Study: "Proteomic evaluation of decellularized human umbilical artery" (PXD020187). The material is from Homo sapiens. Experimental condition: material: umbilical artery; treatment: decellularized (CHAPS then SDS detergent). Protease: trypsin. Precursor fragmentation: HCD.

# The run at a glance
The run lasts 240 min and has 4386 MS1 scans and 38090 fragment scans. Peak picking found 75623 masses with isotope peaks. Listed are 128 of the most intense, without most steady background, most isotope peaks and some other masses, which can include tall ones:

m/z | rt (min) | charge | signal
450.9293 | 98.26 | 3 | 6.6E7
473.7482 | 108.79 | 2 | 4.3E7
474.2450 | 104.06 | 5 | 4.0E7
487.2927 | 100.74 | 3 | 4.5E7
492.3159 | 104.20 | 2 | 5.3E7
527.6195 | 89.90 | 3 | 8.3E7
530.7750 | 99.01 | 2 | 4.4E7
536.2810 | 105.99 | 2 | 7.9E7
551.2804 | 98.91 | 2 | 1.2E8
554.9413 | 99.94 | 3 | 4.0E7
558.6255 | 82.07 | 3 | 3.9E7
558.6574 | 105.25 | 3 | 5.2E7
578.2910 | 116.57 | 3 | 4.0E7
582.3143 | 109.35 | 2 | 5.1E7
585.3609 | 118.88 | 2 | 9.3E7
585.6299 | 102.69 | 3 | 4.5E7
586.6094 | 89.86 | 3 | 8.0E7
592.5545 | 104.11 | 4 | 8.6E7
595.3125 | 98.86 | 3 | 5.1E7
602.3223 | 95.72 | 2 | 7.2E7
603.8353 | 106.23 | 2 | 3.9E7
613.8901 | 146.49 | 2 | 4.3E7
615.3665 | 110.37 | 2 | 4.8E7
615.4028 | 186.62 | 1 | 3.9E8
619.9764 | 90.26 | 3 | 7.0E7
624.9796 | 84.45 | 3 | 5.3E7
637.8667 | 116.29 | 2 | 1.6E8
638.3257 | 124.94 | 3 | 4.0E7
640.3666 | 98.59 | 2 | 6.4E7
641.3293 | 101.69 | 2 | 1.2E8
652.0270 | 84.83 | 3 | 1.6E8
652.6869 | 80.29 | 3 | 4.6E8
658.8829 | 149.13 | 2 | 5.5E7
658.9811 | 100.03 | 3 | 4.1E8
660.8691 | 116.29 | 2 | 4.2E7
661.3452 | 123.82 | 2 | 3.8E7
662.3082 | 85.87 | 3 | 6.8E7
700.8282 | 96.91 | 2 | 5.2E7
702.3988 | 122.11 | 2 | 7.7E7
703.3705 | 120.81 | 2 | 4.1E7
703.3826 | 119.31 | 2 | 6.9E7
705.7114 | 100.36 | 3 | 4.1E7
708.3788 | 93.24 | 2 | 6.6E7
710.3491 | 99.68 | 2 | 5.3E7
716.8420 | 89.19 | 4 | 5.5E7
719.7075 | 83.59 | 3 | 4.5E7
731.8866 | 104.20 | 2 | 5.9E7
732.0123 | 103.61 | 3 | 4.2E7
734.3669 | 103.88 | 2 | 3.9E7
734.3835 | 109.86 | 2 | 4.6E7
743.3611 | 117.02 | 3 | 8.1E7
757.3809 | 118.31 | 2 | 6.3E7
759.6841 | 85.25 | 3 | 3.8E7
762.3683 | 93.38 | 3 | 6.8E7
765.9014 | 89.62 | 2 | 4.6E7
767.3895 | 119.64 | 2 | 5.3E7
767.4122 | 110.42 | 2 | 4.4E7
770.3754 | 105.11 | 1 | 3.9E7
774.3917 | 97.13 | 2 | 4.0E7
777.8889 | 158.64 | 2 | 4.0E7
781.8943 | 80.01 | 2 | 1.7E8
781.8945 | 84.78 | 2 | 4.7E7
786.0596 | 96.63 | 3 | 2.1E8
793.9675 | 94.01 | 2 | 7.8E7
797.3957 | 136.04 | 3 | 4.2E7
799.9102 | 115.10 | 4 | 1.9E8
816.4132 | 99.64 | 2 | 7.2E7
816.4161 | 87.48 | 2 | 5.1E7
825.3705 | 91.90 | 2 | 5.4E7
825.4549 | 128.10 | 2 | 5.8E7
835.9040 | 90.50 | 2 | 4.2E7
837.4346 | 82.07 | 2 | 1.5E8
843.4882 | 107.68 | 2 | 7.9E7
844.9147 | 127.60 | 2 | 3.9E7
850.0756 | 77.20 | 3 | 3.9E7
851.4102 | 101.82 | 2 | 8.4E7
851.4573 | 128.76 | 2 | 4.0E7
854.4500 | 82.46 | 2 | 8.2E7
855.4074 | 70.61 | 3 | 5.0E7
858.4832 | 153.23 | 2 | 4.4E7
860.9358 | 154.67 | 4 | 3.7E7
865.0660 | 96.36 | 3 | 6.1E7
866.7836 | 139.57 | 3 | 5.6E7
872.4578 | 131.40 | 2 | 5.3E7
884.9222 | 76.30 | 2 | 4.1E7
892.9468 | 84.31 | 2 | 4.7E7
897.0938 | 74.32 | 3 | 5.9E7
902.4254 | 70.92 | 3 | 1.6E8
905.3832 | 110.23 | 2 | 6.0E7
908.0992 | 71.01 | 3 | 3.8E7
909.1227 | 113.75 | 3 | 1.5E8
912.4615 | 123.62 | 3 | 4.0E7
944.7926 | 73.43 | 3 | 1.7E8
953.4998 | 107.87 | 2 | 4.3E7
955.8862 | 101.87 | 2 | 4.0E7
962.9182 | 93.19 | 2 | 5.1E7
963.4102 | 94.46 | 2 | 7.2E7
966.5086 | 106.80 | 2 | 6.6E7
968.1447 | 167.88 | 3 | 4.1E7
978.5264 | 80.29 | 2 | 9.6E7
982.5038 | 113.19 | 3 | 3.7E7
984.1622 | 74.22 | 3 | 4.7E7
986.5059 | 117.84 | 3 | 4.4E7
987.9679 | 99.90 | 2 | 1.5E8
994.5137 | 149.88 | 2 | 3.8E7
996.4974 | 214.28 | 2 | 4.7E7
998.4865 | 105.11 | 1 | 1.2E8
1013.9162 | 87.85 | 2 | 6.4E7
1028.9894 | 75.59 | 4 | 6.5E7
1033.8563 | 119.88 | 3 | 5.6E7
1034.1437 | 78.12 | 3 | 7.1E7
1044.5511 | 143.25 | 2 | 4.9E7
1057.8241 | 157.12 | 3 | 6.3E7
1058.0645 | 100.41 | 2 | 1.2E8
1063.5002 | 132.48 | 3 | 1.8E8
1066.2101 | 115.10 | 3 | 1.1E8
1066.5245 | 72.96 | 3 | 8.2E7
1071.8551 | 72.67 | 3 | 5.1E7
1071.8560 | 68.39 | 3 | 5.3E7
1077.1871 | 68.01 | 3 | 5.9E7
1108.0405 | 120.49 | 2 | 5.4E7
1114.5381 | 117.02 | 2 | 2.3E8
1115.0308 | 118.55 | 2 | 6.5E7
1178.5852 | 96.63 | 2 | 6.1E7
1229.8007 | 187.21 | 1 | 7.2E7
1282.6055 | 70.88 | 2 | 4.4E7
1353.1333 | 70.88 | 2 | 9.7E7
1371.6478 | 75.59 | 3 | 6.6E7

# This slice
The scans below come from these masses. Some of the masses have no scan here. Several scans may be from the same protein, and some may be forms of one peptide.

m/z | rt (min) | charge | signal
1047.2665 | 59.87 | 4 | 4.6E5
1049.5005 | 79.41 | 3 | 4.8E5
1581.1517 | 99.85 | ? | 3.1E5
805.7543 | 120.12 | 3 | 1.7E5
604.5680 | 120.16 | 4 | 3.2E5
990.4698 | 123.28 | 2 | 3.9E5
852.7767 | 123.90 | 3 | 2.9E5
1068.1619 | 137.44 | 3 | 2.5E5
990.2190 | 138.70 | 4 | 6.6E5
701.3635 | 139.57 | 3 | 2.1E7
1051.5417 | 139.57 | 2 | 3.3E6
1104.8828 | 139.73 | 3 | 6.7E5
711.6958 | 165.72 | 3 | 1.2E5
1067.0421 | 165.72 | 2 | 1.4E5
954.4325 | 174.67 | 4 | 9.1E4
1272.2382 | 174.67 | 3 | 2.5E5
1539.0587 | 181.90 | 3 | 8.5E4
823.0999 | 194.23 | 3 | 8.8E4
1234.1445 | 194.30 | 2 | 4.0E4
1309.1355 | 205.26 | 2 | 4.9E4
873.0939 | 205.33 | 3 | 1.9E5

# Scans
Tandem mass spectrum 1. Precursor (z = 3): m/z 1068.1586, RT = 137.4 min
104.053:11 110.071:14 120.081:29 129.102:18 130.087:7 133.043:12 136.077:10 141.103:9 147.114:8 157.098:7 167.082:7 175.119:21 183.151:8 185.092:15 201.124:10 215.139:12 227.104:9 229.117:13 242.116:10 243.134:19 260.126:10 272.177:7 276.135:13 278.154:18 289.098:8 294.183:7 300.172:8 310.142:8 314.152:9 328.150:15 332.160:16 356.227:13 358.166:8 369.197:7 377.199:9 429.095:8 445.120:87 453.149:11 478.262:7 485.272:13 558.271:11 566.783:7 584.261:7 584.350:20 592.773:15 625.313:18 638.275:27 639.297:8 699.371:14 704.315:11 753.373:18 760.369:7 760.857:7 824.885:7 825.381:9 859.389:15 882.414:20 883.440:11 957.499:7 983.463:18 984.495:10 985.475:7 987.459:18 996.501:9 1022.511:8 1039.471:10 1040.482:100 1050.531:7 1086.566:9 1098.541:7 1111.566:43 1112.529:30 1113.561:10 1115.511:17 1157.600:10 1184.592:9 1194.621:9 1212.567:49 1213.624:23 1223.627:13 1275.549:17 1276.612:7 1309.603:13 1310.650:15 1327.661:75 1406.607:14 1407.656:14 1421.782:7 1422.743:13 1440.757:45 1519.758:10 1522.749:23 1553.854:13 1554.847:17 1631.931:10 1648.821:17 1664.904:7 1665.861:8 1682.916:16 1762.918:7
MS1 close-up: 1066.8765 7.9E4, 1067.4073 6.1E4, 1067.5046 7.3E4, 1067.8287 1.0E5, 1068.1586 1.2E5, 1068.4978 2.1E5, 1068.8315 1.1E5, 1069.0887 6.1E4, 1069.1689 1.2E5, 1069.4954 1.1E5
Hits:
  KQVEVDC[+57.0215]QQC[+57.0215]MLEILDTAGTEQFTAMR isolated at M+1	0.85
  another sequence or form	0.15
Protein: Ras-related protein Rap-1A (RAP1A, P62834)
Ion assignments: y9 = 1040.482; y11 = 1212.567; b2-H2O 2+ = 120.081; b10 2+ = 638.275; y1 = 175.119; b5 = 584.350; y7 = 882.414; b4 2+ = 243.134; b8 = 987.459; y5 = 625.313; y6 = 753.373; y8 = 983.463; b9 = 1115.511; b10 = 1275.549; b7 = 859.389; b6 = 699.371; b11 = 1406.607; b3 = 356.227; b4 = 485.272; Imm-C(cam) = 133.043; b9 2+ = 558.271; Imm-M = 104.053; y3 = 377.199

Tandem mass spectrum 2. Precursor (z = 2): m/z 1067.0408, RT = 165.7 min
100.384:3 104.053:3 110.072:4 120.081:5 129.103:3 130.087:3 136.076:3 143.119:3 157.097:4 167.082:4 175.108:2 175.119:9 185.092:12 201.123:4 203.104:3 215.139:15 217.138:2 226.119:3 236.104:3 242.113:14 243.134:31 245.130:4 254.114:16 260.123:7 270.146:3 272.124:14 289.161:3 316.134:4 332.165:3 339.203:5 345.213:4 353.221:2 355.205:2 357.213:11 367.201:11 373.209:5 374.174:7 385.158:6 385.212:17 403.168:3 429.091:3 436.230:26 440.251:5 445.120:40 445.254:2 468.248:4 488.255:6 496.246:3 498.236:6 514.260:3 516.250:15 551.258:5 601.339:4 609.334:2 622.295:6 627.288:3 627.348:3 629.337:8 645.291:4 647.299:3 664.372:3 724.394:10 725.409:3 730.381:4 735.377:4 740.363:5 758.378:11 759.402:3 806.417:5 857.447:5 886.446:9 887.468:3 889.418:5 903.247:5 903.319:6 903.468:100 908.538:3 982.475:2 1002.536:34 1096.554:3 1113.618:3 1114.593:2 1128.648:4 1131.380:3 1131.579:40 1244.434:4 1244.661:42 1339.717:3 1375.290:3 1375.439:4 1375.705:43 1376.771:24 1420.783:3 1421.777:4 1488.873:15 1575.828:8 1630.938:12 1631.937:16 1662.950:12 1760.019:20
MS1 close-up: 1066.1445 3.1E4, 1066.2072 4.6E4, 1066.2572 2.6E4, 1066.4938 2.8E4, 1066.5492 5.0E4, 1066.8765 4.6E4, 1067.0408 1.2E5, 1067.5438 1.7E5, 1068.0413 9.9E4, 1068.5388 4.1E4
Hits:
  LEMPSSLMLEVPALADFNR	0.99
Protein: Dystrophin (DMD, P11532)
Ion assignments: y8 = 903.468; y12 = 1375.705; y11 = 1244.661; b2 = 243.134; y3 = 436.230; int(PSSL) = 385.212; int(PSS-H2O) = 254.114; a2 = 215.139; int(PSSLM) = 516.250; int(PSS) = 272.124; int(PS) = 185.092; b7 = 758.378; y8-NH3 = 886.446; y1 = 175.119; y14 = 1575.828; int(PSSLML) = 629.337; b3 = 374.174; y5 = 622.295; Imm-F = 120.081; y7 = 806.417; b8 = 889.418; b7-H2O = 740.363; y4 = 551.258; b6 = 645.291; int(SL) = 201.123; int(PS-H2O) = 167.082; int(PS-CO) = 157.097; int(PALAD) = 468.248; int(MPS) = 316.134; int(LM) = 245.130; y6 = 735.377; a7 = 730.381; b6-H2O = 627.288; int(MPSS) = 403.168; Imm-M = 104.053; int(SLM) = 332.165; y2 = 289.161; int(LM-CO) = 217.138; int(PALA) = 353.221; int(SLML) = 445.254

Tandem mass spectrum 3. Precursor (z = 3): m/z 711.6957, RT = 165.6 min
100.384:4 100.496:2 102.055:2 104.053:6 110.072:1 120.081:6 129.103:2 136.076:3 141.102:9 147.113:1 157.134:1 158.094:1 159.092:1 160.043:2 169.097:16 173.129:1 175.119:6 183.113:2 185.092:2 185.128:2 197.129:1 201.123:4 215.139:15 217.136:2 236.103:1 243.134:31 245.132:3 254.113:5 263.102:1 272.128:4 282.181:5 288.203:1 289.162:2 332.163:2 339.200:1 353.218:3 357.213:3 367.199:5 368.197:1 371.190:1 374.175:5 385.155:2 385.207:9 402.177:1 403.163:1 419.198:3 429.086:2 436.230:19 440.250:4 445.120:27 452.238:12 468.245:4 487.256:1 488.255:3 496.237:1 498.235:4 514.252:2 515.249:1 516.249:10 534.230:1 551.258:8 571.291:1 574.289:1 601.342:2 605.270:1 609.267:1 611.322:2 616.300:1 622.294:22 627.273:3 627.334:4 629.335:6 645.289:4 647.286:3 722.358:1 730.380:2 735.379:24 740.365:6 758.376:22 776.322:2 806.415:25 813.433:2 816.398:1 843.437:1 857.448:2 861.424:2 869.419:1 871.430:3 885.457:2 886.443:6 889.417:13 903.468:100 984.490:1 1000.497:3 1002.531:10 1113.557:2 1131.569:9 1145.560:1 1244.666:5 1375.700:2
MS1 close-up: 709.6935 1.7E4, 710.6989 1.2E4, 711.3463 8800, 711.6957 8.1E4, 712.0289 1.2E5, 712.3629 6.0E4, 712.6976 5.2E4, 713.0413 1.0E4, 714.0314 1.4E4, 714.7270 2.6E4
The same neutral mass as scan 2, in a different charge state and at about the same time. Recurring here: that scan's y3, y4, y5, y6, y7, y8, y11 and y12.
Hits:
  LEMPSSLMLEVPALADFNR	0.99
Protein: Dystrophin (DMD, P11532)
Ion assignments: y8 = 903.468; b2 = 243.134; y7 = 806.415; y6 = 735.379; y5 = 622.294; b7 = 758.376; y3 = 436.230; int(PA) = 169.097; a2 = 215.139; b8 = 889.417; y8 2+ = 452.238; int(PSSLM) = 516.249; int(PA-CO) = 141.102; int(PSSL) = 385.207; y4 = 551.258; y1 = 175.119; int(PSSLML) = 629.335; b7-H2O = 740.365; y8-NH3 = 886.443; Imm-M = 104.053; Imm-F = 120.081; b3 = 374.175; int(PAL) = 282.181; int(PSS-H2O) = 254.113; y11 = 1244.666; int(PALAD) = 468.245; b6 = 645.289; int(PSS) = 272.128; int(SL) = 201.123; int(LM) = 245.132; int(SSLM) = 419.198; int(PALA) = 353.218; int(PS) = 185.092; y12 = 1375.700; a7 = 730.380; Imm-E = 102.055; int(LM-CO) = 217.136; y8-H2O = 885.457; y2 = 289.162; int(SLM) = 332.163; int(AL) = 185.128; a8 = 861.424; int(SL-H2O) = 183.113; int(SL-CO) = 173.129; int(VP) = 197.129; y6 2+ = 368.197; int(LMLE) = 487.256; int(MPSS) = 403.163; int(DF) = 263.102; y1-NH3 = 158.094; int(AL-CO) = 157.134; y5-NH3 = 605.270; y4-NH3 = 534.230; b9-H2O = 984.490; int(ALAD) = 371.190

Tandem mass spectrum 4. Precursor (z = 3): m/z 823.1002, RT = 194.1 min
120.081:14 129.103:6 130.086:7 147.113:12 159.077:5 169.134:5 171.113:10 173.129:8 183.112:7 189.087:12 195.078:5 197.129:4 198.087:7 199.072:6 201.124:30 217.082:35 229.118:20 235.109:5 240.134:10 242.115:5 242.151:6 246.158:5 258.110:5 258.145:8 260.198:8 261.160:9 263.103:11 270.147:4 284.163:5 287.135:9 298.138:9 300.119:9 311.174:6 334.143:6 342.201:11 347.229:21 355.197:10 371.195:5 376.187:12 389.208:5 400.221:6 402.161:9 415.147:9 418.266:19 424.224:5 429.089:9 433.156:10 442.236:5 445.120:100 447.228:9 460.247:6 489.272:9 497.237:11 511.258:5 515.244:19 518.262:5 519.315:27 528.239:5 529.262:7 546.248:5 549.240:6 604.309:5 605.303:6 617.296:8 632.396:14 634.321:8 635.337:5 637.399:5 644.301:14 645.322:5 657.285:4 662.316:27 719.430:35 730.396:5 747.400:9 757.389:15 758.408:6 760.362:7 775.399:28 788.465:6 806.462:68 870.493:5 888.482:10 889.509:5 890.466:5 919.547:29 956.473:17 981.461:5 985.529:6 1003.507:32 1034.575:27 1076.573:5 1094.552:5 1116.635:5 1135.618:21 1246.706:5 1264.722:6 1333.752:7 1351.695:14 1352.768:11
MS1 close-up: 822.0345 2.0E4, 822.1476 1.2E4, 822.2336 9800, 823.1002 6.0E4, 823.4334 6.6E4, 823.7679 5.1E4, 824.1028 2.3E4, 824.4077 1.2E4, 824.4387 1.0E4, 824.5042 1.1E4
Hits:
  LGSAADFLLDISETDLSSLTASIK	0.99
Protein: Filamin-B (FLNB, O75369)
Ion assignments: y8 = 806.462; int(SE) = 217.082; y7 = 719.430; b10 = 1003.507; y4-NH3 2+ = 201.124; y9 = 919.547; b8 = 775.399; y5 = 519.315; y10 = 1034.575; b7 = 662.316; y11 = 1135.618; y3 = 347.229; int(LD) = 229.118; y4 = 418.266; b6 = 515.244; b8-H2O = 757.389; y6 = 632.396; y13 = 1351.695; Imm-F = 120.081; b7-H2O = 644.301; y1 = 147.113; int(DFL) = 376.187; int(SE-CO) = 189.087; b6-H2O = 497.237; int(DF) = 263.103; int(LLD) = 342.201; int(SETD) = 433.156; b9 = 888.482; b2 = 171.113; b3-H2O = 240.134; int(FL) = 261.160; int(DFLL) = 489.272; int(GSAA) = 287.135; int(ADFL) = 447.228; a8 = 747.400; a7 = 634.321; b3 = 258.145; y2 = 260.198; y1-NH3 = 130.086; int(SE-H2O) = 199.072; b5 = 400.221; int(ADF) = 334.143; y1-H2O = 129.103; b4-H2O = 311.174; int(SSLT) = 389.208; int(SA) = 159.077; int(DF-CO) = 235.109; int(AAD) = 258.110

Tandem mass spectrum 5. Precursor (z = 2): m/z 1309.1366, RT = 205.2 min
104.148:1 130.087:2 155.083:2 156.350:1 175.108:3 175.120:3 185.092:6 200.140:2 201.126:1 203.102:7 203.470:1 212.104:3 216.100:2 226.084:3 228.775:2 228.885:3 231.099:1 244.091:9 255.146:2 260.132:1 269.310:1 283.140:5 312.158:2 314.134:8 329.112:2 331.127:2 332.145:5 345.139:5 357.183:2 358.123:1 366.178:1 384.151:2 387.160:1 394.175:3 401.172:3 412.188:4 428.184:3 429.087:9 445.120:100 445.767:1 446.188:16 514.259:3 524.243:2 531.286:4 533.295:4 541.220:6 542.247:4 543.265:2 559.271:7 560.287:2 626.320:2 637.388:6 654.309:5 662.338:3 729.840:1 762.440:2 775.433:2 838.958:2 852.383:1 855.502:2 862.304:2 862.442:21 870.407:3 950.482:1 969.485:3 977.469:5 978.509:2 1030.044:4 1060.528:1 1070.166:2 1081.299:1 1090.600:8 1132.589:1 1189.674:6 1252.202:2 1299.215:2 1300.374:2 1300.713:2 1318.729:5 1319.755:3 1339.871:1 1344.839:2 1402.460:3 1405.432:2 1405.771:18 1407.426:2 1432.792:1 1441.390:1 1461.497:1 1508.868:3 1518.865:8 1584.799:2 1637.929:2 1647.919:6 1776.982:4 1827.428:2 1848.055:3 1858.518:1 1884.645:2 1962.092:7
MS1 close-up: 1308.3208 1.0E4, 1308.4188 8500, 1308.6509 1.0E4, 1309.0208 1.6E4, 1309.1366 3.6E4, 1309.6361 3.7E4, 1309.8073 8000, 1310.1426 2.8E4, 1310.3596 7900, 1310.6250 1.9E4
Hits:
  TTENIPGGAEEISEVLDSLENLMR	0.90
Protein: Dystrophin (DMD, P11532)
Ion assignments: y7 = 862.442; b4 = 446.188; b3-H2O = 314.134; b5 = 559.271; b2 = 203.102; int(PGGAEE) = 541.220; b2-H2O = 185.092; y8 = 977.469; b3 = 332.145; int(TEN) = 345.139; int(PGGA) = 283.140; int(PGGAE) = 412.188; y4 = 533.295; b5-NH3 = 542.247; a2 = 175.108; y5 = 662.338; int(PGG) = 212.104; b4-H2O = 428.184; y1 = 175.120

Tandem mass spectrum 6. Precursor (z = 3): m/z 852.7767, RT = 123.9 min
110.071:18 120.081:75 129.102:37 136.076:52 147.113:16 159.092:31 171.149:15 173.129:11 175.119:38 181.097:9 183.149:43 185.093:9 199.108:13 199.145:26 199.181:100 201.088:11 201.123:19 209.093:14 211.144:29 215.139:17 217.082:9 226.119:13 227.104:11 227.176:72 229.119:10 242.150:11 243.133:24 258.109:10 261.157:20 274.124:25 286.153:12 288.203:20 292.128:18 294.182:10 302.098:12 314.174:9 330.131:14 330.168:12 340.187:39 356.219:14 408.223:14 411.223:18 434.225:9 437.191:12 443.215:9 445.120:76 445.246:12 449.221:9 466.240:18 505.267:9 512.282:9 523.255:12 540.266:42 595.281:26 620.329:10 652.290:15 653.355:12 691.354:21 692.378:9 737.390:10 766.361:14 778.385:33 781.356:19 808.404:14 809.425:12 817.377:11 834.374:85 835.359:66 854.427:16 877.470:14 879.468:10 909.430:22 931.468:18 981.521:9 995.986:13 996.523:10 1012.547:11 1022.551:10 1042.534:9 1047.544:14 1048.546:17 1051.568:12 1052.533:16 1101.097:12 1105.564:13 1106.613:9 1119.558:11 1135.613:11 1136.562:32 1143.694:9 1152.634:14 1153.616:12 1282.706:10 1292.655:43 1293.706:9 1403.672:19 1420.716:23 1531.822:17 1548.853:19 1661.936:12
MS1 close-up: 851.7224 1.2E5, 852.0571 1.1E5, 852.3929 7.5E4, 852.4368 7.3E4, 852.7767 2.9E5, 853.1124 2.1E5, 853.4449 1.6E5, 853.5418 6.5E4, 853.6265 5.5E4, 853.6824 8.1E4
Hits:
  LLEPLEAEIQQGVNLKEEDFNK	0.99
Protein: Dystrophin (DMD, P11532)
Ion assignments: a2 = 199.181; Imm-F = 120.081; b2 = 227.176; y11 = 1292.655; int(PLEAE) = 540.266; int(LEP) = 340.187; y1-H2O = 129.102; y9 = 1136.562; y7 = 909.430; y2 = 261.157; y6 = 781.356; y12-NH3 = 1403.672; int(PLEA) = 411.223; y16 2+ = 931.468; y1 = 147.113; y18 2+ = 1052.533; y5 = 652.290; int(EAE) = 330.131; b8-H2O = 877.470; y13-NH3 2+ = 766.361; y3 = 408.223; b3 = 356.219; y17 2+ = 995.986; int(PLEAEI) = 653.355; y4 = 523.255; int(LEA) = 314.174; int(LEAE) = 443.215

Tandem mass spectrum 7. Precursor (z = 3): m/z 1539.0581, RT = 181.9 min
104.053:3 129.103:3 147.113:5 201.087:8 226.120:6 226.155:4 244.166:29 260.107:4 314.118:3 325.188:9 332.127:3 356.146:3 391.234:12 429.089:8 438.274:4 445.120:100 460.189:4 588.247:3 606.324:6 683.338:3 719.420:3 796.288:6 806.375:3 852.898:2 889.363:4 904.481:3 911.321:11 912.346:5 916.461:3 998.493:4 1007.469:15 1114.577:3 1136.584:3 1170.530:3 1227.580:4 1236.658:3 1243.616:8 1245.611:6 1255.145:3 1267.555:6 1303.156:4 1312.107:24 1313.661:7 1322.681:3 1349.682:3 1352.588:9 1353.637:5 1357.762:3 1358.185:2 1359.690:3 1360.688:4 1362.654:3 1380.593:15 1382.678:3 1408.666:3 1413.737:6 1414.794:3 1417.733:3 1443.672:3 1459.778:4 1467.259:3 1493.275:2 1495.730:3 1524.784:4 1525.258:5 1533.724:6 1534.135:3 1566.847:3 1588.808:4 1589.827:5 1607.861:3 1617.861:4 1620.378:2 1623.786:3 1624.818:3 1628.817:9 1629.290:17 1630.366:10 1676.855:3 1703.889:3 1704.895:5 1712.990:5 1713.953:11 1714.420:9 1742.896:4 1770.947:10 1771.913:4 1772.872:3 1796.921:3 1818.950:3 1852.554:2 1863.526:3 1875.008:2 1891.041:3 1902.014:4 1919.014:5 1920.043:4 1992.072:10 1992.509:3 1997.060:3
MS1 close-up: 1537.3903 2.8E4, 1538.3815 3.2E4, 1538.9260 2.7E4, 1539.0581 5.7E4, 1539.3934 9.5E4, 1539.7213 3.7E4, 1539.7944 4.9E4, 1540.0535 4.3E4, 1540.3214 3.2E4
Hits:
  EAMQQADDWLGVPQVITPEEIIHPDVDEHSVMTYLSQFPK with a sodium ion in place of a proton (+21.982 Da); the site is not settled	0.40
  another sequence or form	0.60
Protein: Filamin-B (FLNB, O75369), if the peptide is right
Ion assignments: y2 = 244.166; b23 2+ = 1312.107; y3 = 391.234; y31 2+ = 1770.947; int(VPQ) = 325.188; b2 = 201.087; y5 = 606.324; b27 2+ = 1525.258; y1 = 147.113; b23-H2O 2+ = 1303.156; b24 2+ = 1360.688; int(PQVI) = 438.274; y2-H2O = 226.155; b8 = 889.363; b4 = 460.189; b3-H2O = 314.118; b3 = 332.127; y9 = 1114.577; b5 = 588.247; y6 = 719.420; y29-H2O 2+ = 1676.855; y1-H2O = 129.103; Imm-M = 104.053; b10-H2O = 1170.530; y24-H2O 2+ = 1408.666; y23-H2O 2+ = 1358.185

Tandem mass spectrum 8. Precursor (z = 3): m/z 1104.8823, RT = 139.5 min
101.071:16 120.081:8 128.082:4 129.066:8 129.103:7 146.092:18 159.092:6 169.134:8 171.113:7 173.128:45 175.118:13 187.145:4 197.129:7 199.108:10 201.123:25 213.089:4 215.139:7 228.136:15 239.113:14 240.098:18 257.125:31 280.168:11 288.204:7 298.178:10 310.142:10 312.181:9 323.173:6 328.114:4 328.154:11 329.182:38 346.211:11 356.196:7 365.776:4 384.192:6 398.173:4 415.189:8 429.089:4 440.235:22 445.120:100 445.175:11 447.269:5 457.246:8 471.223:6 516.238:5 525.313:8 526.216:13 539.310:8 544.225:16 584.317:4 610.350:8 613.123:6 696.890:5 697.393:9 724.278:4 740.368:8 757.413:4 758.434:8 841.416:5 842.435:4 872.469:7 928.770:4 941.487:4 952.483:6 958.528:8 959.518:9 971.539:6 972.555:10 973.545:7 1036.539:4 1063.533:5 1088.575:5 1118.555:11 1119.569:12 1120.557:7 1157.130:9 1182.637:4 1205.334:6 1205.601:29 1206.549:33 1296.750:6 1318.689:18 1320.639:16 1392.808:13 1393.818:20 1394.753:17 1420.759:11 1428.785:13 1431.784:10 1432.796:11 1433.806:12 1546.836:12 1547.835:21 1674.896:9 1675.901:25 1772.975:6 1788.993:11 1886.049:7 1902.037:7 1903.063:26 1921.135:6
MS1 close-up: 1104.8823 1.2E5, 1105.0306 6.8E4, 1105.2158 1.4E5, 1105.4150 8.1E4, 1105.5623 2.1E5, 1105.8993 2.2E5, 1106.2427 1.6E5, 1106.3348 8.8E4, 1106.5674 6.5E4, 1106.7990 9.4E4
Hits:
  TVQQPTESEPVTINIQDLLSC[+57.0215]SNFAVQHR isolated at M+1	0.70
  TVQQPTESEPVTIN[+0.9840]IQDLLSC[+57.0215]SNFAVQHR	0.15
  another sequence or form	0.15
Protein: Matrilin-2 (MATN2, O00339), if the peptide is right
Ion assignments for the first candidate: a2 = 173.128; b3 = 329.182; y10 = 1205.601; b2 = 201.123; y3 = 440.235; y11 = 1318.689; Imm-Q = 101.071; int(PTESE) = 544.225; y23-NH3 2+ = 1320.639; y1 = 175.118; y9 isotope = 1119.569; int(PTE) = 328.154; int(PVT-H2O) = 280.168; y9 = 1118.555; int(PVT) = 298.178; int(PTE-H2O) = 310.142; y2 = 312.181; y8 isotope = 959.518; b4 = 457.246; y8 = 958.528; y4 = 539.310; Imm-F = 120.081; int(PVTIN) = 525.313; y5 = 610.350; int(PTES) = 415.189; y6-NH3 = 740.368; int(VQQ) = 356.196; y9 2nd isotope = 1120.557; y8-NH3 2+ = 471.223; y8-NH3 = 941.487; y6 = 757.413

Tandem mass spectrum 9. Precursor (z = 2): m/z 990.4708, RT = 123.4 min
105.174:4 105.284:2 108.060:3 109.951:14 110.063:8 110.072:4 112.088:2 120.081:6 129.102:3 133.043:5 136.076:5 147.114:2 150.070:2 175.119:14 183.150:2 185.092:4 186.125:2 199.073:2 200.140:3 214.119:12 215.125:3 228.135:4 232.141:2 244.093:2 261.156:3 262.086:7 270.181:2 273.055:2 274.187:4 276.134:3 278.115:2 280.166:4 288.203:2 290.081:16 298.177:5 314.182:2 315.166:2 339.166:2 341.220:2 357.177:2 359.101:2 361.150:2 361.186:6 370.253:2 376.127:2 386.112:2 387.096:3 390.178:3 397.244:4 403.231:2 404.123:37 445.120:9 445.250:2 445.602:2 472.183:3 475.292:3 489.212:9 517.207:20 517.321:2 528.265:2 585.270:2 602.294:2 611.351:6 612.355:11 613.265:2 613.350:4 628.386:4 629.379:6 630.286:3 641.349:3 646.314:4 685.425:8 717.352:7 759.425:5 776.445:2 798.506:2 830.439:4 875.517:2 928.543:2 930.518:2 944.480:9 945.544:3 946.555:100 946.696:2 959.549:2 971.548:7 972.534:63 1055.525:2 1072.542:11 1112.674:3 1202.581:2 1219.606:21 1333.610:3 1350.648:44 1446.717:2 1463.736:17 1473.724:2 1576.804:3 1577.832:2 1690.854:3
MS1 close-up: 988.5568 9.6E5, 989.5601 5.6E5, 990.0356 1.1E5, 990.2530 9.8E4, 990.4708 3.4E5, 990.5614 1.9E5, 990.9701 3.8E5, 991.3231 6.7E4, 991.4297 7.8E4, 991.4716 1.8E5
Hits:
  C[+57.0215]ENLIMFQNLANEEVR	0.99
Protein: Matrilin-2 (MATN2, O00339)
Ion assignments: y11 = 1350.648; b3 = 404.123; y10 = 1219.606; b4 = 517.207; y12 = 1463.736; b2 = 290.081; y1 = 175.119; y9 = 1072.542; y8 = 944.480; a4 = 489.212; y6 = 717.352; a2 = 262.086; Imm-F = 120.081; a1 = 133.043; y7 = 830.439; y2 = 274.187; y5 = 646.314; y13 = 1576.804; y11-NH3 = 1333.610; int(FQN) = 390.178; b3-NH3 = 387.096; b5 = 630.286; y14 = 1690.854; b3-H2O = 386.112; int(NLI) = 341.220; y3 = 403.231; y13 isotope = 1577.832; y9-NH3 = 1055.525; int(ENL) = 357.177; a3 = 376.127; y12-NH3 = 1446.717; y10-NH3 = 1202.581; y9-NH3 2+ = 528.265; a5 = 602.294; int(ENL-H2O) = 339.166; Imm-R-NH3 = 112.088; b5-NH3 = 613.265

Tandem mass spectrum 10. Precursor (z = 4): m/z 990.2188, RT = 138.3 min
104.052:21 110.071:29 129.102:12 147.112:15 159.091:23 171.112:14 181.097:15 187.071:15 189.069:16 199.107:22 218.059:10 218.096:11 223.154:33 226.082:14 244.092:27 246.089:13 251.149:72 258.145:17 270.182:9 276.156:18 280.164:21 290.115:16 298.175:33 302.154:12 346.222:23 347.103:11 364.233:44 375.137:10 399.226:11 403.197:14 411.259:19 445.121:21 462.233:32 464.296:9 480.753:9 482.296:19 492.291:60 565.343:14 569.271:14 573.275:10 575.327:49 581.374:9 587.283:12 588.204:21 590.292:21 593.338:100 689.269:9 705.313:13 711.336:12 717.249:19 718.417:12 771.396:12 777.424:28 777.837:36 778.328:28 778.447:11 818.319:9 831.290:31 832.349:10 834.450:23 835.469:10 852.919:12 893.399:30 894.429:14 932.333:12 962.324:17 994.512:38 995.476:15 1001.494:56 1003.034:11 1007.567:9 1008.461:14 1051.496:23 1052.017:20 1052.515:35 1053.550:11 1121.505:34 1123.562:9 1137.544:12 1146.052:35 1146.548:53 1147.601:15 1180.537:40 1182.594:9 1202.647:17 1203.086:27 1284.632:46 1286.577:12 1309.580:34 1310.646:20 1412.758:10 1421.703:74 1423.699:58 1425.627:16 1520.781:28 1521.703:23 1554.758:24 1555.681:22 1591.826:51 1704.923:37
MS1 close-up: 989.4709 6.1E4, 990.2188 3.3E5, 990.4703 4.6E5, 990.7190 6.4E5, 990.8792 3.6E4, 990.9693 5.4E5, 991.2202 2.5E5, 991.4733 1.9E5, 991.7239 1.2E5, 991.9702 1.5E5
Hits:
  HLIQTPSGC[+57.0215]GEQ[+0.9840]NMIGMTPTVIAVHYLDSTDQWEK	0.65
  HLIQTPSGC[+57.0215]GEQN[+0.9840]MIGMTPTVIAVHYLDSTDQWEK	0.25
  HLIQTPSGC[+57.0215]GEQNMIGMTPTVIAVHYLDSTDQWEK isolated at M+1	0.05
Protein: Complement C3 (C3, Q2UVX4, Bos taurus), a common contaminant
Ion assignments for the first candidate: b5 = 593.338; b2 = 251.149; b4 = 492.291; y17 2+ = 1001.494; y20 2+ isotope = 1146.548; b5-H2O = 575.327; b3 = 364.233; b11 = 1180.537; b14 2+ = 777.837; y18 2+ isotope = 1052.515; y20 2+ = 1146.052; y9 = 1121.505; b12 = 1309.580; a2 = 223.154; int(PTV) = 298.175; y3 = 462.233; y7 = 893.399; Imm-H = 110.071; b7 = 777.424; b14 2+ isotope = 778.328; int(Q[+0.9840]N) = 244.092; Imm-W = 159.091; b10 = 1051.496; b3-H2O = 346.222; b8 = 834.450; int(TP) = 199.107; Imm-M = 104.052; y4 = 590.292; int(PSGC[+57.0215]GE) = 588.204; int(PTV-H2O) = 280.164; y18 2+ = 1052.017; int(PTVIA) = 482.296; int(PTVI) = 411.259; y2 = 276.156; y2-H2O = 258.145; int(GMT) = 290.115; int(GM) = 189.069; int(TP-H2O) = 181.097; y1 = 147.112; int(GE) = 187.071; int(IG) = 171.112; int(IGMT) = 403.197; a5 = 565.343; int(NM) = 246.089; y5 = 705.313; int(MIG) = 302.154; y1-H2O = 129.102; y14 2+ = 852.919; y20-NH3 2+ = 1137.544; int(NM-CO) = 218.096; int(C[+57.0215]GE) = 347.103; int(TPTV) = 399.226; int(Q[+0.9840]NM) = 375.137; int(GC[+57.0215]) = 218.059; a4 = 464.296

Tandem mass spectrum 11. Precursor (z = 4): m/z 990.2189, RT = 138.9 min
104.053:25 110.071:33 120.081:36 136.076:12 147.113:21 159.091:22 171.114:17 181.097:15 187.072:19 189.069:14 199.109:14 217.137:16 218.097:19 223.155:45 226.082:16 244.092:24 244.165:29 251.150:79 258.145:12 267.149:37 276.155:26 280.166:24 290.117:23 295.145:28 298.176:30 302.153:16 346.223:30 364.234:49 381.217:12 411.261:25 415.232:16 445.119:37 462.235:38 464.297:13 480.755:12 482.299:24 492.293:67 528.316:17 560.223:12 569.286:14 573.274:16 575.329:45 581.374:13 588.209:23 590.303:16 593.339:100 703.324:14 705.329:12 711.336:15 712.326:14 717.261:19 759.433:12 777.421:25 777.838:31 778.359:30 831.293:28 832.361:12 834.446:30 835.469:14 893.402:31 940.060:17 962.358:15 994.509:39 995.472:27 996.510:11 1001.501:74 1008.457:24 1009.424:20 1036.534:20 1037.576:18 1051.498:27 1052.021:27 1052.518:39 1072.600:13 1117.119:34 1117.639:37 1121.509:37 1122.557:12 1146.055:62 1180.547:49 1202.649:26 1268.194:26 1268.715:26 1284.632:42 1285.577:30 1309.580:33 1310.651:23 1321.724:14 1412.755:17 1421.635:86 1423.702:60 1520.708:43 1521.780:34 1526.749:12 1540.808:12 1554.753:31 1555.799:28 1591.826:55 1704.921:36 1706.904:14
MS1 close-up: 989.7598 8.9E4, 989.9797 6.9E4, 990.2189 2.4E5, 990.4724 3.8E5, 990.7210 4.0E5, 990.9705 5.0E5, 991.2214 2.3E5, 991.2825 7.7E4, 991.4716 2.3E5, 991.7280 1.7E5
Hits:
  HLIQTPSGC[+57.0215]GEQ[+0.9840]NMIGMTPTVIAVHYLDSTDQWEK	0.60
  HLIQTPSGC[+57.0215]GEQN[+0.9840]MIGMTPTVIAVHYLDSTDQWEK	0.35
Protein: Complement C3 (C3, Q2UVX4, Bos taurus), a common contaminant
Ion assignments for the first candidate: b5 = 593.339; y11 = 1421.635; b2 = 251.150; y17 2+ = 1001.501; b4 = 492.293; y20 2+ = 1146.055; b11 = 1180.547; b3 = 364.234; a2 = 223.155; b5-H2O = 575.329; y12 = 1520.708; y18 2+ isotope = 1052.518; y3 = 462.235; y9 = 1121.509; b12 = 1309.580; Imm-H = 110.071; b14 2+ = 777.838; y7 = 893.402; b8 = 834.446; int(PTV) = 298.176; b3-H2O = 346.223; b10 = 1051.498; y18 2+ = 1052.021; y2 = 276.155; b7 = 777.421; Imm-M = 104.053; int(PTVI) = 411.261; int(PTV-H2O) = 280.166; int(Q[+0.9840]N) = 244.092; int(PTVIA) = 482.299; int(GMT) = 290.117; int(PSGC[+57.0215]GE) = 588.209; Imm-W = 159.091; y1 = 147.113; int(GE) = 187.072; int(IG) = 171.114; y4 = 590.303; int(MIG) = 302.153; y4-NH3 = 573.274; int(TP-H2O) = 181.097; int(TP) = 199.109; b13 2+ = 712.326; int(GM) = 189.069; b13-H2O 2+ = 703.324; a4 = 464.297; int(PTVIAV) = 581.374; Imm-Y = 136.076; y5 = 705.329; y2-H2O = 258.145

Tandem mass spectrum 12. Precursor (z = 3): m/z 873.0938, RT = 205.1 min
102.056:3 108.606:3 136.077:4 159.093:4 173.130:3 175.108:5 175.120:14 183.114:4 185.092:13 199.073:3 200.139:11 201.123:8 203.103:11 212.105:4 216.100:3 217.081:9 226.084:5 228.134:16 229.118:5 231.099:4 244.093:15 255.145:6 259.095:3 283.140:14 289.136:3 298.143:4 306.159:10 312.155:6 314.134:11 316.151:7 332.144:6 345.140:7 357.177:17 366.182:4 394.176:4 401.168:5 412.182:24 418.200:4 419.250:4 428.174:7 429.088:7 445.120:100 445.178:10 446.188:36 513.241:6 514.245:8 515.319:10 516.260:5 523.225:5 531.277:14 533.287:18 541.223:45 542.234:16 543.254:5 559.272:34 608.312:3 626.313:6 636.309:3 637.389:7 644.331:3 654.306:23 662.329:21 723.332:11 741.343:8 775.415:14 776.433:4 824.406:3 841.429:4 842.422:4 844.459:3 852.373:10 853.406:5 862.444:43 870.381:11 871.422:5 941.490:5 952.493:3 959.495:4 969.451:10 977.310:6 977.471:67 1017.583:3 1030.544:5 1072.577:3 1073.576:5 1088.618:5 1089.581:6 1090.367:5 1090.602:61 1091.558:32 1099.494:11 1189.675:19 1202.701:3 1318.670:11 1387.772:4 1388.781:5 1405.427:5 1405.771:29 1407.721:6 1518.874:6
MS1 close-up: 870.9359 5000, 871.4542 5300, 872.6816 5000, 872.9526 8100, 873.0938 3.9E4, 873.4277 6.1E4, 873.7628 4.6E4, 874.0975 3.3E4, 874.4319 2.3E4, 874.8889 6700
Same neutral mass as scan 5, at another charge and at about the same time. Shared peaks include that scan's b3, b4, b5, y1, y4, y5, y7 and y8.
Hits:
  TTENIPGGAEEISEVLDSLENLMR	0.99
Protein: Dystrophin (DMD, P11532)
Ion assignments: y8 = 977.471; int(PGGAEE) = 541.223; y7 = 862.444; b4 = 446.188; b5 = 559.272; int(PGGAE) = 412.182; y5 = 662.329; y4 = 533.287; int(ENI) = 357.177; int(PGGAEE) isotope = 542.234; int(PGGA) = 283.140; y1 = 175.120; a5 = 531.277; y6 = 775.415; b2-H2O = 185.092; b2 = 203.103; y11 = 1318.670; b3-H2O = 314.134; b11 = 1099.494; y2 = 306.159; int(TEN) = 345.140; int(SEV) = 316.151; b4-H2O = 428.174; b3 = 332.144; y4-NH3 = 516.260; a2 = 175.108; a4 = 418.200; y3 = 419.250; int(SEV-H2O) = 298.143; int(PGG) = 212.105; y2-NH3 = 289.136; Imm-E = 102.056; y14 2+ = 824.406

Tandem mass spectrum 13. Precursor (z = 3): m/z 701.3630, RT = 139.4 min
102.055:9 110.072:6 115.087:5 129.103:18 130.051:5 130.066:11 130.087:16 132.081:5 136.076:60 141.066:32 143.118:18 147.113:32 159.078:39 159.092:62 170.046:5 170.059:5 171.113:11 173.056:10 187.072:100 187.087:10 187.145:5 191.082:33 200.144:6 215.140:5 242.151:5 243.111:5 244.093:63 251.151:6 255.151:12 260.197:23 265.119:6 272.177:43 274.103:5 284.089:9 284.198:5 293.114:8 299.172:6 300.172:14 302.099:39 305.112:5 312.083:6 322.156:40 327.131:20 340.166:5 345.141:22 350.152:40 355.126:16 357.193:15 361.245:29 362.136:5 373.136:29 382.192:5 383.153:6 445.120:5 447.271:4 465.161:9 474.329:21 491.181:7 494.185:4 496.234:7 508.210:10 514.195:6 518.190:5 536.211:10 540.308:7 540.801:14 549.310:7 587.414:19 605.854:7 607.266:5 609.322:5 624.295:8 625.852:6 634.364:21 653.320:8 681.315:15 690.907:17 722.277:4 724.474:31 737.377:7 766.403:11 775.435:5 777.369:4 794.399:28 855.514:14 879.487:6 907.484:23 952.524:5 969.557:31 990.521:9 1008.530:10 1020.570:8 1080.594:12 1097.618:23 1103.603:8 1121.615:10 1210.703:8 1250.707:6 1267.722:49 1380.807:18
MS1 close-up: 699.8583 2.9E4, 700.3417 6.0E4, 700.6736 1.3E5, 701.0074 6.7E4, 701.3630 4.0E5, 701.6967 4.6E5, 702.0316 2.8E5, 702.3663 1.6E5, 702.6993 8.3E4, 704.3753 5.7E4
Hits:
  ADGEYWLGLQNMHLLTLK	0.99
Protein: Microfibril-associated glycoprotein 4 (MFAP4, P55083)
Ion assignments: b2 = 187.072; b3 = 244.093; Imm-W = 159.092; Imm-Y = 136.076; y11 = 1267.722; int(WL-CO) = 272.177; int(YW-CO) = 322.156; int(YW) = 350.152; int(DGE) = 302.099; a2 = 159.078; y1 = 147.113; y8 = 969.557; y6 = 724.474; b4 = 373.136; y3 = 361.245; y2 = 260.197; y9 = 1097.618; a4 = 345.141; y11 2+ = 634.364; y4 = 474.329; y5 = 587.414; y1-H2O = 129.103; int(LG-CO) = 143.118; y12 = 1380.807; y12 2+ = 690.907; y1-NH3 = 130.087; b4-H2O = 355.126; int(WLG) = 357.193; y7 = 855.514; y9-NH3 2+ = 540.801; int(WL) = 300.172; y9-NH3 = 1080.594; int(LG) = 171.113; int(DG) = 173.056; int(GEYW) = 536.211; int(DGE-H2O) = 284.089; Imm-E = 102.055; int(DGEY) = 465.161; int(EY) = 293.114; y10 = 1210.703; int(NMHL) = 496.234; y9-H2O 2+ = 540.308; y9 2+ = 549.310; y10 2+ = 605.854; int(NMH) = 383.153; Imm-H = 110.072; y11-NH3 = 1250.707; y11-NH3 2+ = 625.852; int(HL) = 251.151; int(EY-CO) = 265.119; int(GLQ) = 299.172; int(LT-CO) = 187.145; y13-NH3 2+ = 775.435; y8-NH3 = 952.524; int(LQ) = 242.151; b5-H2O = 518.190; int(LGL) = 284.198; int(QN) = 243.111; int(MHL) = 382.192; int(LT) = 215.140; b6 = 722.277

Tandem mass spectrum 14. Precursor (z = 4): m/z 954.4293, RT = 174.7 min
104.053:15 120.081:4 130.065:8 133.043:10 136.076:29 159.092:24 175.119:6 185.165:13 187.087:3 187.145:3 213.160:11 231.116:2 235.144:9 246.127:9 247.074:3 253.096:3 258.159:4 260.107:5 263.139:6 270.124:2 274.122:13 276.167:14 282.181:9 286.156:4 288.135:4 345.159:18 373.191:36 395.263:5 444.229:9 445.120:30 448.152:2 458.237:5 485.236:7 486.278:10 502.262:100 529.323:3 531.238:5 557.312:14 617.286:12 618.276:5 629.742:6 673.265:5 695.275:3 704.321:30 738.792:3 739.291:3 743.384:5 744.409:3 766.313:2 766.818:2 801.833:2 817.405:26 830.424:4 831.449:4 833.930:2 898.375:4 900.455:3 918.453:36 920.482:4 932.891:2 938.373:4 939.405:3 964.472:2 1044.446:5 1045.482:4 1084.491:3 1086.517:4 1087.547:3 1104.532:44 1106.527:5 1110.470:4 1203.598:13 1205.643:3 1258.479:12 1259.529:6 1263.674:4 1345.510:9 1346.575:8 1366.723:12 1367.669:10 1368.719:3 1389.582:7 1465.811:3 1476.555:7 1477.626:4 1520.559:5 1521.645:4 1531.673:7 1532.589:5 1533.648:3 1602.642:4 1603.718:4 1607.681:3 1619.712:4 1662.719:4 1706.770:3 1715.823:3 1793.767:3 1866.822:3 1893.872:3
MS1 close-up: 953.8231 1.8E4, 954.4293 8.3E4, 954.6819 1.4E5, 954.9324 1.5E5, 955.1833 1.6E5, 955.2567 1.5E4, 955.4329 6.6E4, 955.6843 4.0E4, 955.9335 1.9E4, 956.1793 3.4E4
Hits:
  IVC[+57.0215]LAWSPDNEHFASGGMDMMVYVWTLSDPETR	0.99
Protein: WD repeat-containing protein 1 (WDR1, O75083)
Ion assignments: y4 = 502.262; y9 = 1104.532; b3 = 373.191; y8 = 918.453; y6 = 704.321; Imm-Y = 136.076; y7 = 817.405; Imm-W = 159.092; int(C[+57.0215]LA) = 345.159; Imm-M = 104.053; y2 = 276.167; b5 = 557.312; int(C[+57.0215]L) = 274.122; a2 = 185.165; y10 = 1203.598; y5 = 617.286; b2 = 213.160; Imm-C(cam) = 133.043; b4 = 486.278; int(C[+57.0215]L-CO) = 246.127; int(VC[+57.0215]LA) = 444.229; int(VY-CO) = 235.144; y4-NH3 = 485.236; y1 = 175.119; int(VY) = 263.139; int(LAWS) = 458.237; b6 = 743.384; b19 2+ = 1044.446; int(C[+57.0215]LAW) = 531.238; int(VC[+57.0215]) = 260.107; y9-H2O = 1086.517; b7 = 830.424; int(VW) = 286.156; Imm-F = 120.081; int(WT) = 288.135; y2-H2O = 258.159; int(MD) = 247.074; a5 = 529.323; int(MV) = 231.116; int(WT-H2O) = 270.124

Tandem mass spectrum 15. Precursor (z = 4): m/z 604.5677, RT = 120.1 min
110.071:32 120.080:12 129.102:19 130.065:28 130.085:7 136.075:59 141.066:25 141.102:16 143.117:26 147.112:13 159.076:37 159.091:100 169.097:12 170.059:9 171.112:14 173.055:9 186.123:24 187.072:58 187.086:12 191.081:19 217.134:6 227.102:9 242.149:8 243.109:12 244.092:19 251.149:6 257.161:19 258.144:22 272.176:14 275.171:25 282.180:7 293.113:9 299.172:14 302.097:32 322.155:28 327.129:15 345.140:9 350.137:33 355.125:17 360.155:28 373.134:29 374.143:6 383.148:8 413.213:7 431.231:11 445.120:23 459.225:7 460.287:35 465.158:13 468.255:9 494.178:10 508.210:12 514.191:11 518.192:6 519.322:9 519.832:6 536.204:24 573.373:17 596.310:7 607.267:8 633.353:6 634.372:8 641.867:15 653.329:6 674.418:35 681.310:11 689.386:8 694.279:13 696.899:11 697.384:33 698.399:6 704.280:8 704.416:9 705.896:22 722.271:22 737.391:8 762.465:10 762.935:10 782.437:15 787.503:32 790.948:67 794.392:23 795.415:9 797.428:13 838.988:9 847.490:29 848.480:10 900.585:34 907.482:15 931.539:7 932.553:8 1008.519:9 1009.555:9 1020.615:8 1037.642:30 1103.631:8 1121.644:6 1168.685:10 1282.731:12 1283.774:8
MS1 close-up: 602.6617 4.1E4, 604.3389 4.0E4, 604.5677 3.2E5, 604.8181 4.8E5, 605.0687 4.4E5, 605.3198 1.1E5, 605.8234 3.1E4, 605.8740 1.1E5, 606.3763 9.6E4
Against scan 13, this peptide measures about 313.17 Da heavier. Recurring here: that scan's b2, b3, b4, b6 and y1. Moved by the same mass: that scan's y2 to 573.373 (y4 here), y3 to 674.418 (y5 here), y4 to 787.503 (y6 here), y5 to 900.585 (y7 here), y6 to 1037.642 (y8 here).
Hits:
  ADGEYWLGLQNMHLLTLK[+57.0215]QK	0.90
Protein: Microfibril-associated glycoprotein 4 (MFAP4, P55083)
Ion assignments: Imm-W = 159.091; y13 2+ = 790.948; Imm-Y = 136.075; b2 = 187.072; a2 = 159.076; y5 = 674.418; y3 = 460.287; y7 = 900.585; int(GEY) = 350.137; y11-NH3 2+ = 697.384; y6 = 787.503; Imm-H = 110.071; int(DGE) = 302.097; y8 = 1037.642; y14 2+ = 847.490; b4 = 373.134; int(LG-CO) = 143.117; y2 = 275.171; b6 = 722.271; y2-NH3 = 258.144; y11 2+ = 705.896; y2-H2O = 257.161; b3 = 244.092; y1-H2O = 129.102; b4-H2O = 355.125; y4 = 573.373; y13-NH3 2+ = 782.437; y10 2+ = 641.867; int(GLQ) = 299.172; int(LG) = 171.112; a6 = 694.279; y1 = 147.112; int(DGEY) = 465.158; int(QN) = 243.109; y10 = 1282.731; y9 = 1168.685; a4 = 345.140; y8 2+ = 519.322; int(DG) = 173.055; int(EY) = 293.113; int(NMH) = 383.148; int(LQ) = 242.149; y8-NH3 = 1020.615; int(GLQN) = 413.213; y1-NH3 = 130.085; b5-H2O = 518.192; int(QNM) = 374.143; int(HL) = 251.149; y8 2+ isotope = 519.832; y10-NH3 2+ = 633.353

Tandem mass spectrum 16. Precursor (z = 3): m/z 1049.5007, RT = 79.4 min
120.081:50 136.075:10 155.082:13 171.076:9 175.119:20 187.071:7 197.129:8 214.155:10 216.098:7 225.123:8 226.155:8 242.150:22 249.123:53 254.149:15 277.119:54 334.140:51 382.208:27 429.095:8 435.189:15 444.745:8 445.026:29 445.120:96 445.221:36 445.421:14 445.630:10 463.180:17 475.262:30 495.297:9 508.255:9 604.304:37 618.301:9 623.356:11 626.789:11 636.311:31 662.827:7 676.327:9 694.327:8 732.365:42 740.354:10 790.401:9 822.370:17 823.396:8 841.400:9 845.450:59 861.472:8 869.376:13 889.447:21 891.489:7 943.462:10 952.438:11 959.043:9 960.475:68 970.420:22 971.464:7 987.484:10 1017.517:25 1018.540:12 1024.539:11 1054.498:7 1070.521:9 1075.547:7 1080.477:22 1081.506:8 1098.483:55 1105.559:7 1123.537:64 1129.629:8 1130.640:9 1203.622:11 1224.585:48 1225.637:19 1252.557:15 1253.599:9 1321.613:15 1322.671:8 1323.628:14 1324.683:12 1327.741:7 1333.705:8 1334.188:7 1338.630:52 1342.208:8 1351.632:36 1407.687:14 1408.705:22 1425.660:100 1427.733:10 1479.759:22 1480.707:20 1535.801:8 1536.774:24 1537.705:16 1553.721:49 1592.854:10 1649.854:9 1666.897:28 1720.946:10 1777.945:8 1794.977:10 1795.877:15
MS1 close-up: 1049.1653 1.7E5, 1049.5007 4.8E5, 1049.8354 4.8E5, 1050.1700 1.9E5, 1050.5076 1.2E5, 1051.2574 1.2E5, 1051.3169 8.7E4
Hits:
  FEGEPATHTQPGVQLQSNTYDLQESNVR isolated at M+1	0.90
Protein: Septin-6 (SEPTIN6, Q14141)
Ion assignments: y12 = 1425.660; y8 = 960.475; y9 = 1123.537; y7 = 845.450; b10 = 1098.483; b2 = 277.119; a2 = 249.123; y11 = 1338.630; b3 = 334.140; Imm-F = 120.081; y13 = 1553.721; y10 = 1224.585; y6 = 732.365; y5 = 604.304; b13 = 1351.632; int(PATHTQ) = 636.311; y4 = 475.262; int(QPGV) = 382.208; b9 = 970.420; b10-H2O = 1080.477; int(QL) = 242.150; y1 = 175.119; b4 = 463.180; b12 = 1252.557; int(PGV) = 254.149; b8 2+ = 435.189; y11-NH3 = 1321.613; a13 = 1323.628; b8 = 869.376; int(PG) = 155.082; int(PGVQLQ) = 623.356; b12 2+ = 626.789; int(QL-CO) = 214.155; b14 2+ = 740.354; y8-NH3 = 943.462; Imm-Y = 136.075; int(PATHT) = 508.255; int(PGVQL) = 495.297; b13 2+ = 676.327; int(EG) = 187.071; int(QS) = 216.098

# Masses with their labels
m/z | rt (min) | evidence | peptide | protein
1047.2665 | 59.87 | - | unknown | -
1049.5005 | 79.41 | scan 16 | FEGEPATHTQPGVQLQSNTYDLQESNVR isolated at M+1 | SEPTIN6
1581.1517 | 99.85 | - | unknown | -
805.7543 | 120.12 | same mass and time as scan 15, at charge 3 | ADGEYWLGLQNMHLLTLK[+57.0215]QK | MFAP4
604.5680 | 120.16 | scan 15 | ADGEYWLGLQNMHLLTLK[+57.0215]QK | MFAP4
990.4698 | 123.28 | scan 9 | C[+57.0215]ENLIMFQNLANEEVR | MATN2
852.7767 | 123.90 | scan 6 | LLEPLEAEIQQGVNLKEEDFNK | DMD
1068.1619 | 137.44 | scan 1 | KQVEVDC[+57.0215]QQC[+57.0215]MLEILDTAGTEQFTAMR isolated at M+1 | RAP1A
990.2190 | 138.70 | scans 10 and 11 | HLIQTPSGC[+57.0215]GEQ[+0.9840]NMIGMTPTVIAVHYLDSTDQWEK (modification uncertain) | C3 of Bos taurus, a contaminant
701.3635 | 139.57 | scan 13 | ADGEYWLGLQNMHLLTLK | MFAP4
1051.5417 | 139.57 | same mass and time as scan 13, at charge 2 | ADGEYWLGLQNMHLLTLK | MFAP4
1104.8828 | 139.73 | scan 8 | TVQQPTESEPVTINIQDLLSC[+57.0215]SNFAVQHR isolated at M+1 (uncertain) | MATN2, if the peptide is right
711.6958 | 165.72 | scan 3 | LEMPSSLMLEVPALADFNR | DMD
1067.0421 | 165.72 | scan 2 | LEMPSSLMLEVPALADFNR | DMD
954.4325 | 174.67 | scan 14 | IVC[+57.0215]LAWSPDNEHFASGGMDMMVYVWTLSDPETR | WDR1
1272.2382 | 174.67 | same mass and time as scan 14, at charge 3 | IVC[+57.0215]LAWSPDNEHFASGGMDMMVYVWTLSDPETR | WDR1
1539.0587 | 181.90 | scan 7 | EAMQQADDWLGVPQVITPEEIIHPDVDEHSVMTYLSQFPK with a sodium ion in place of a proton (+21.982 Da); the site is not settled (only a guess) | FLNB, if the peptide is right
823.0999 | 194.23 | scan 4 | LGSAADFLLDISETDLSSLTASIK | FLNB
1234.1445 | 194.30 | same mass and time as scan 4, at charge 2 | LGSAADFLLDISETDLSSLTASIK | FLNB
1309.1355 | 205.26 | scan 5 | TTENIPGGAEEISEVLDSLENLMR | DMD
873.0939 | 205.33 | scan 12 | TTENIPGGAEEISEVLDSLENLMR | DMD

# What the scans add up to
- Scans 2, 3, 5, 6 and 12: 3 peptides of Dystrophin (DMD, P11532). These scans cover residues 1291-1314, 1793-1814 and 2459-2477 of its 3685 residues.
- Scans 13 and 15: 2 peptides of Microfibril-associated glycoprotein 4 (MFAP4, P55083). These scans cover residues 106-125 of its 255 residues.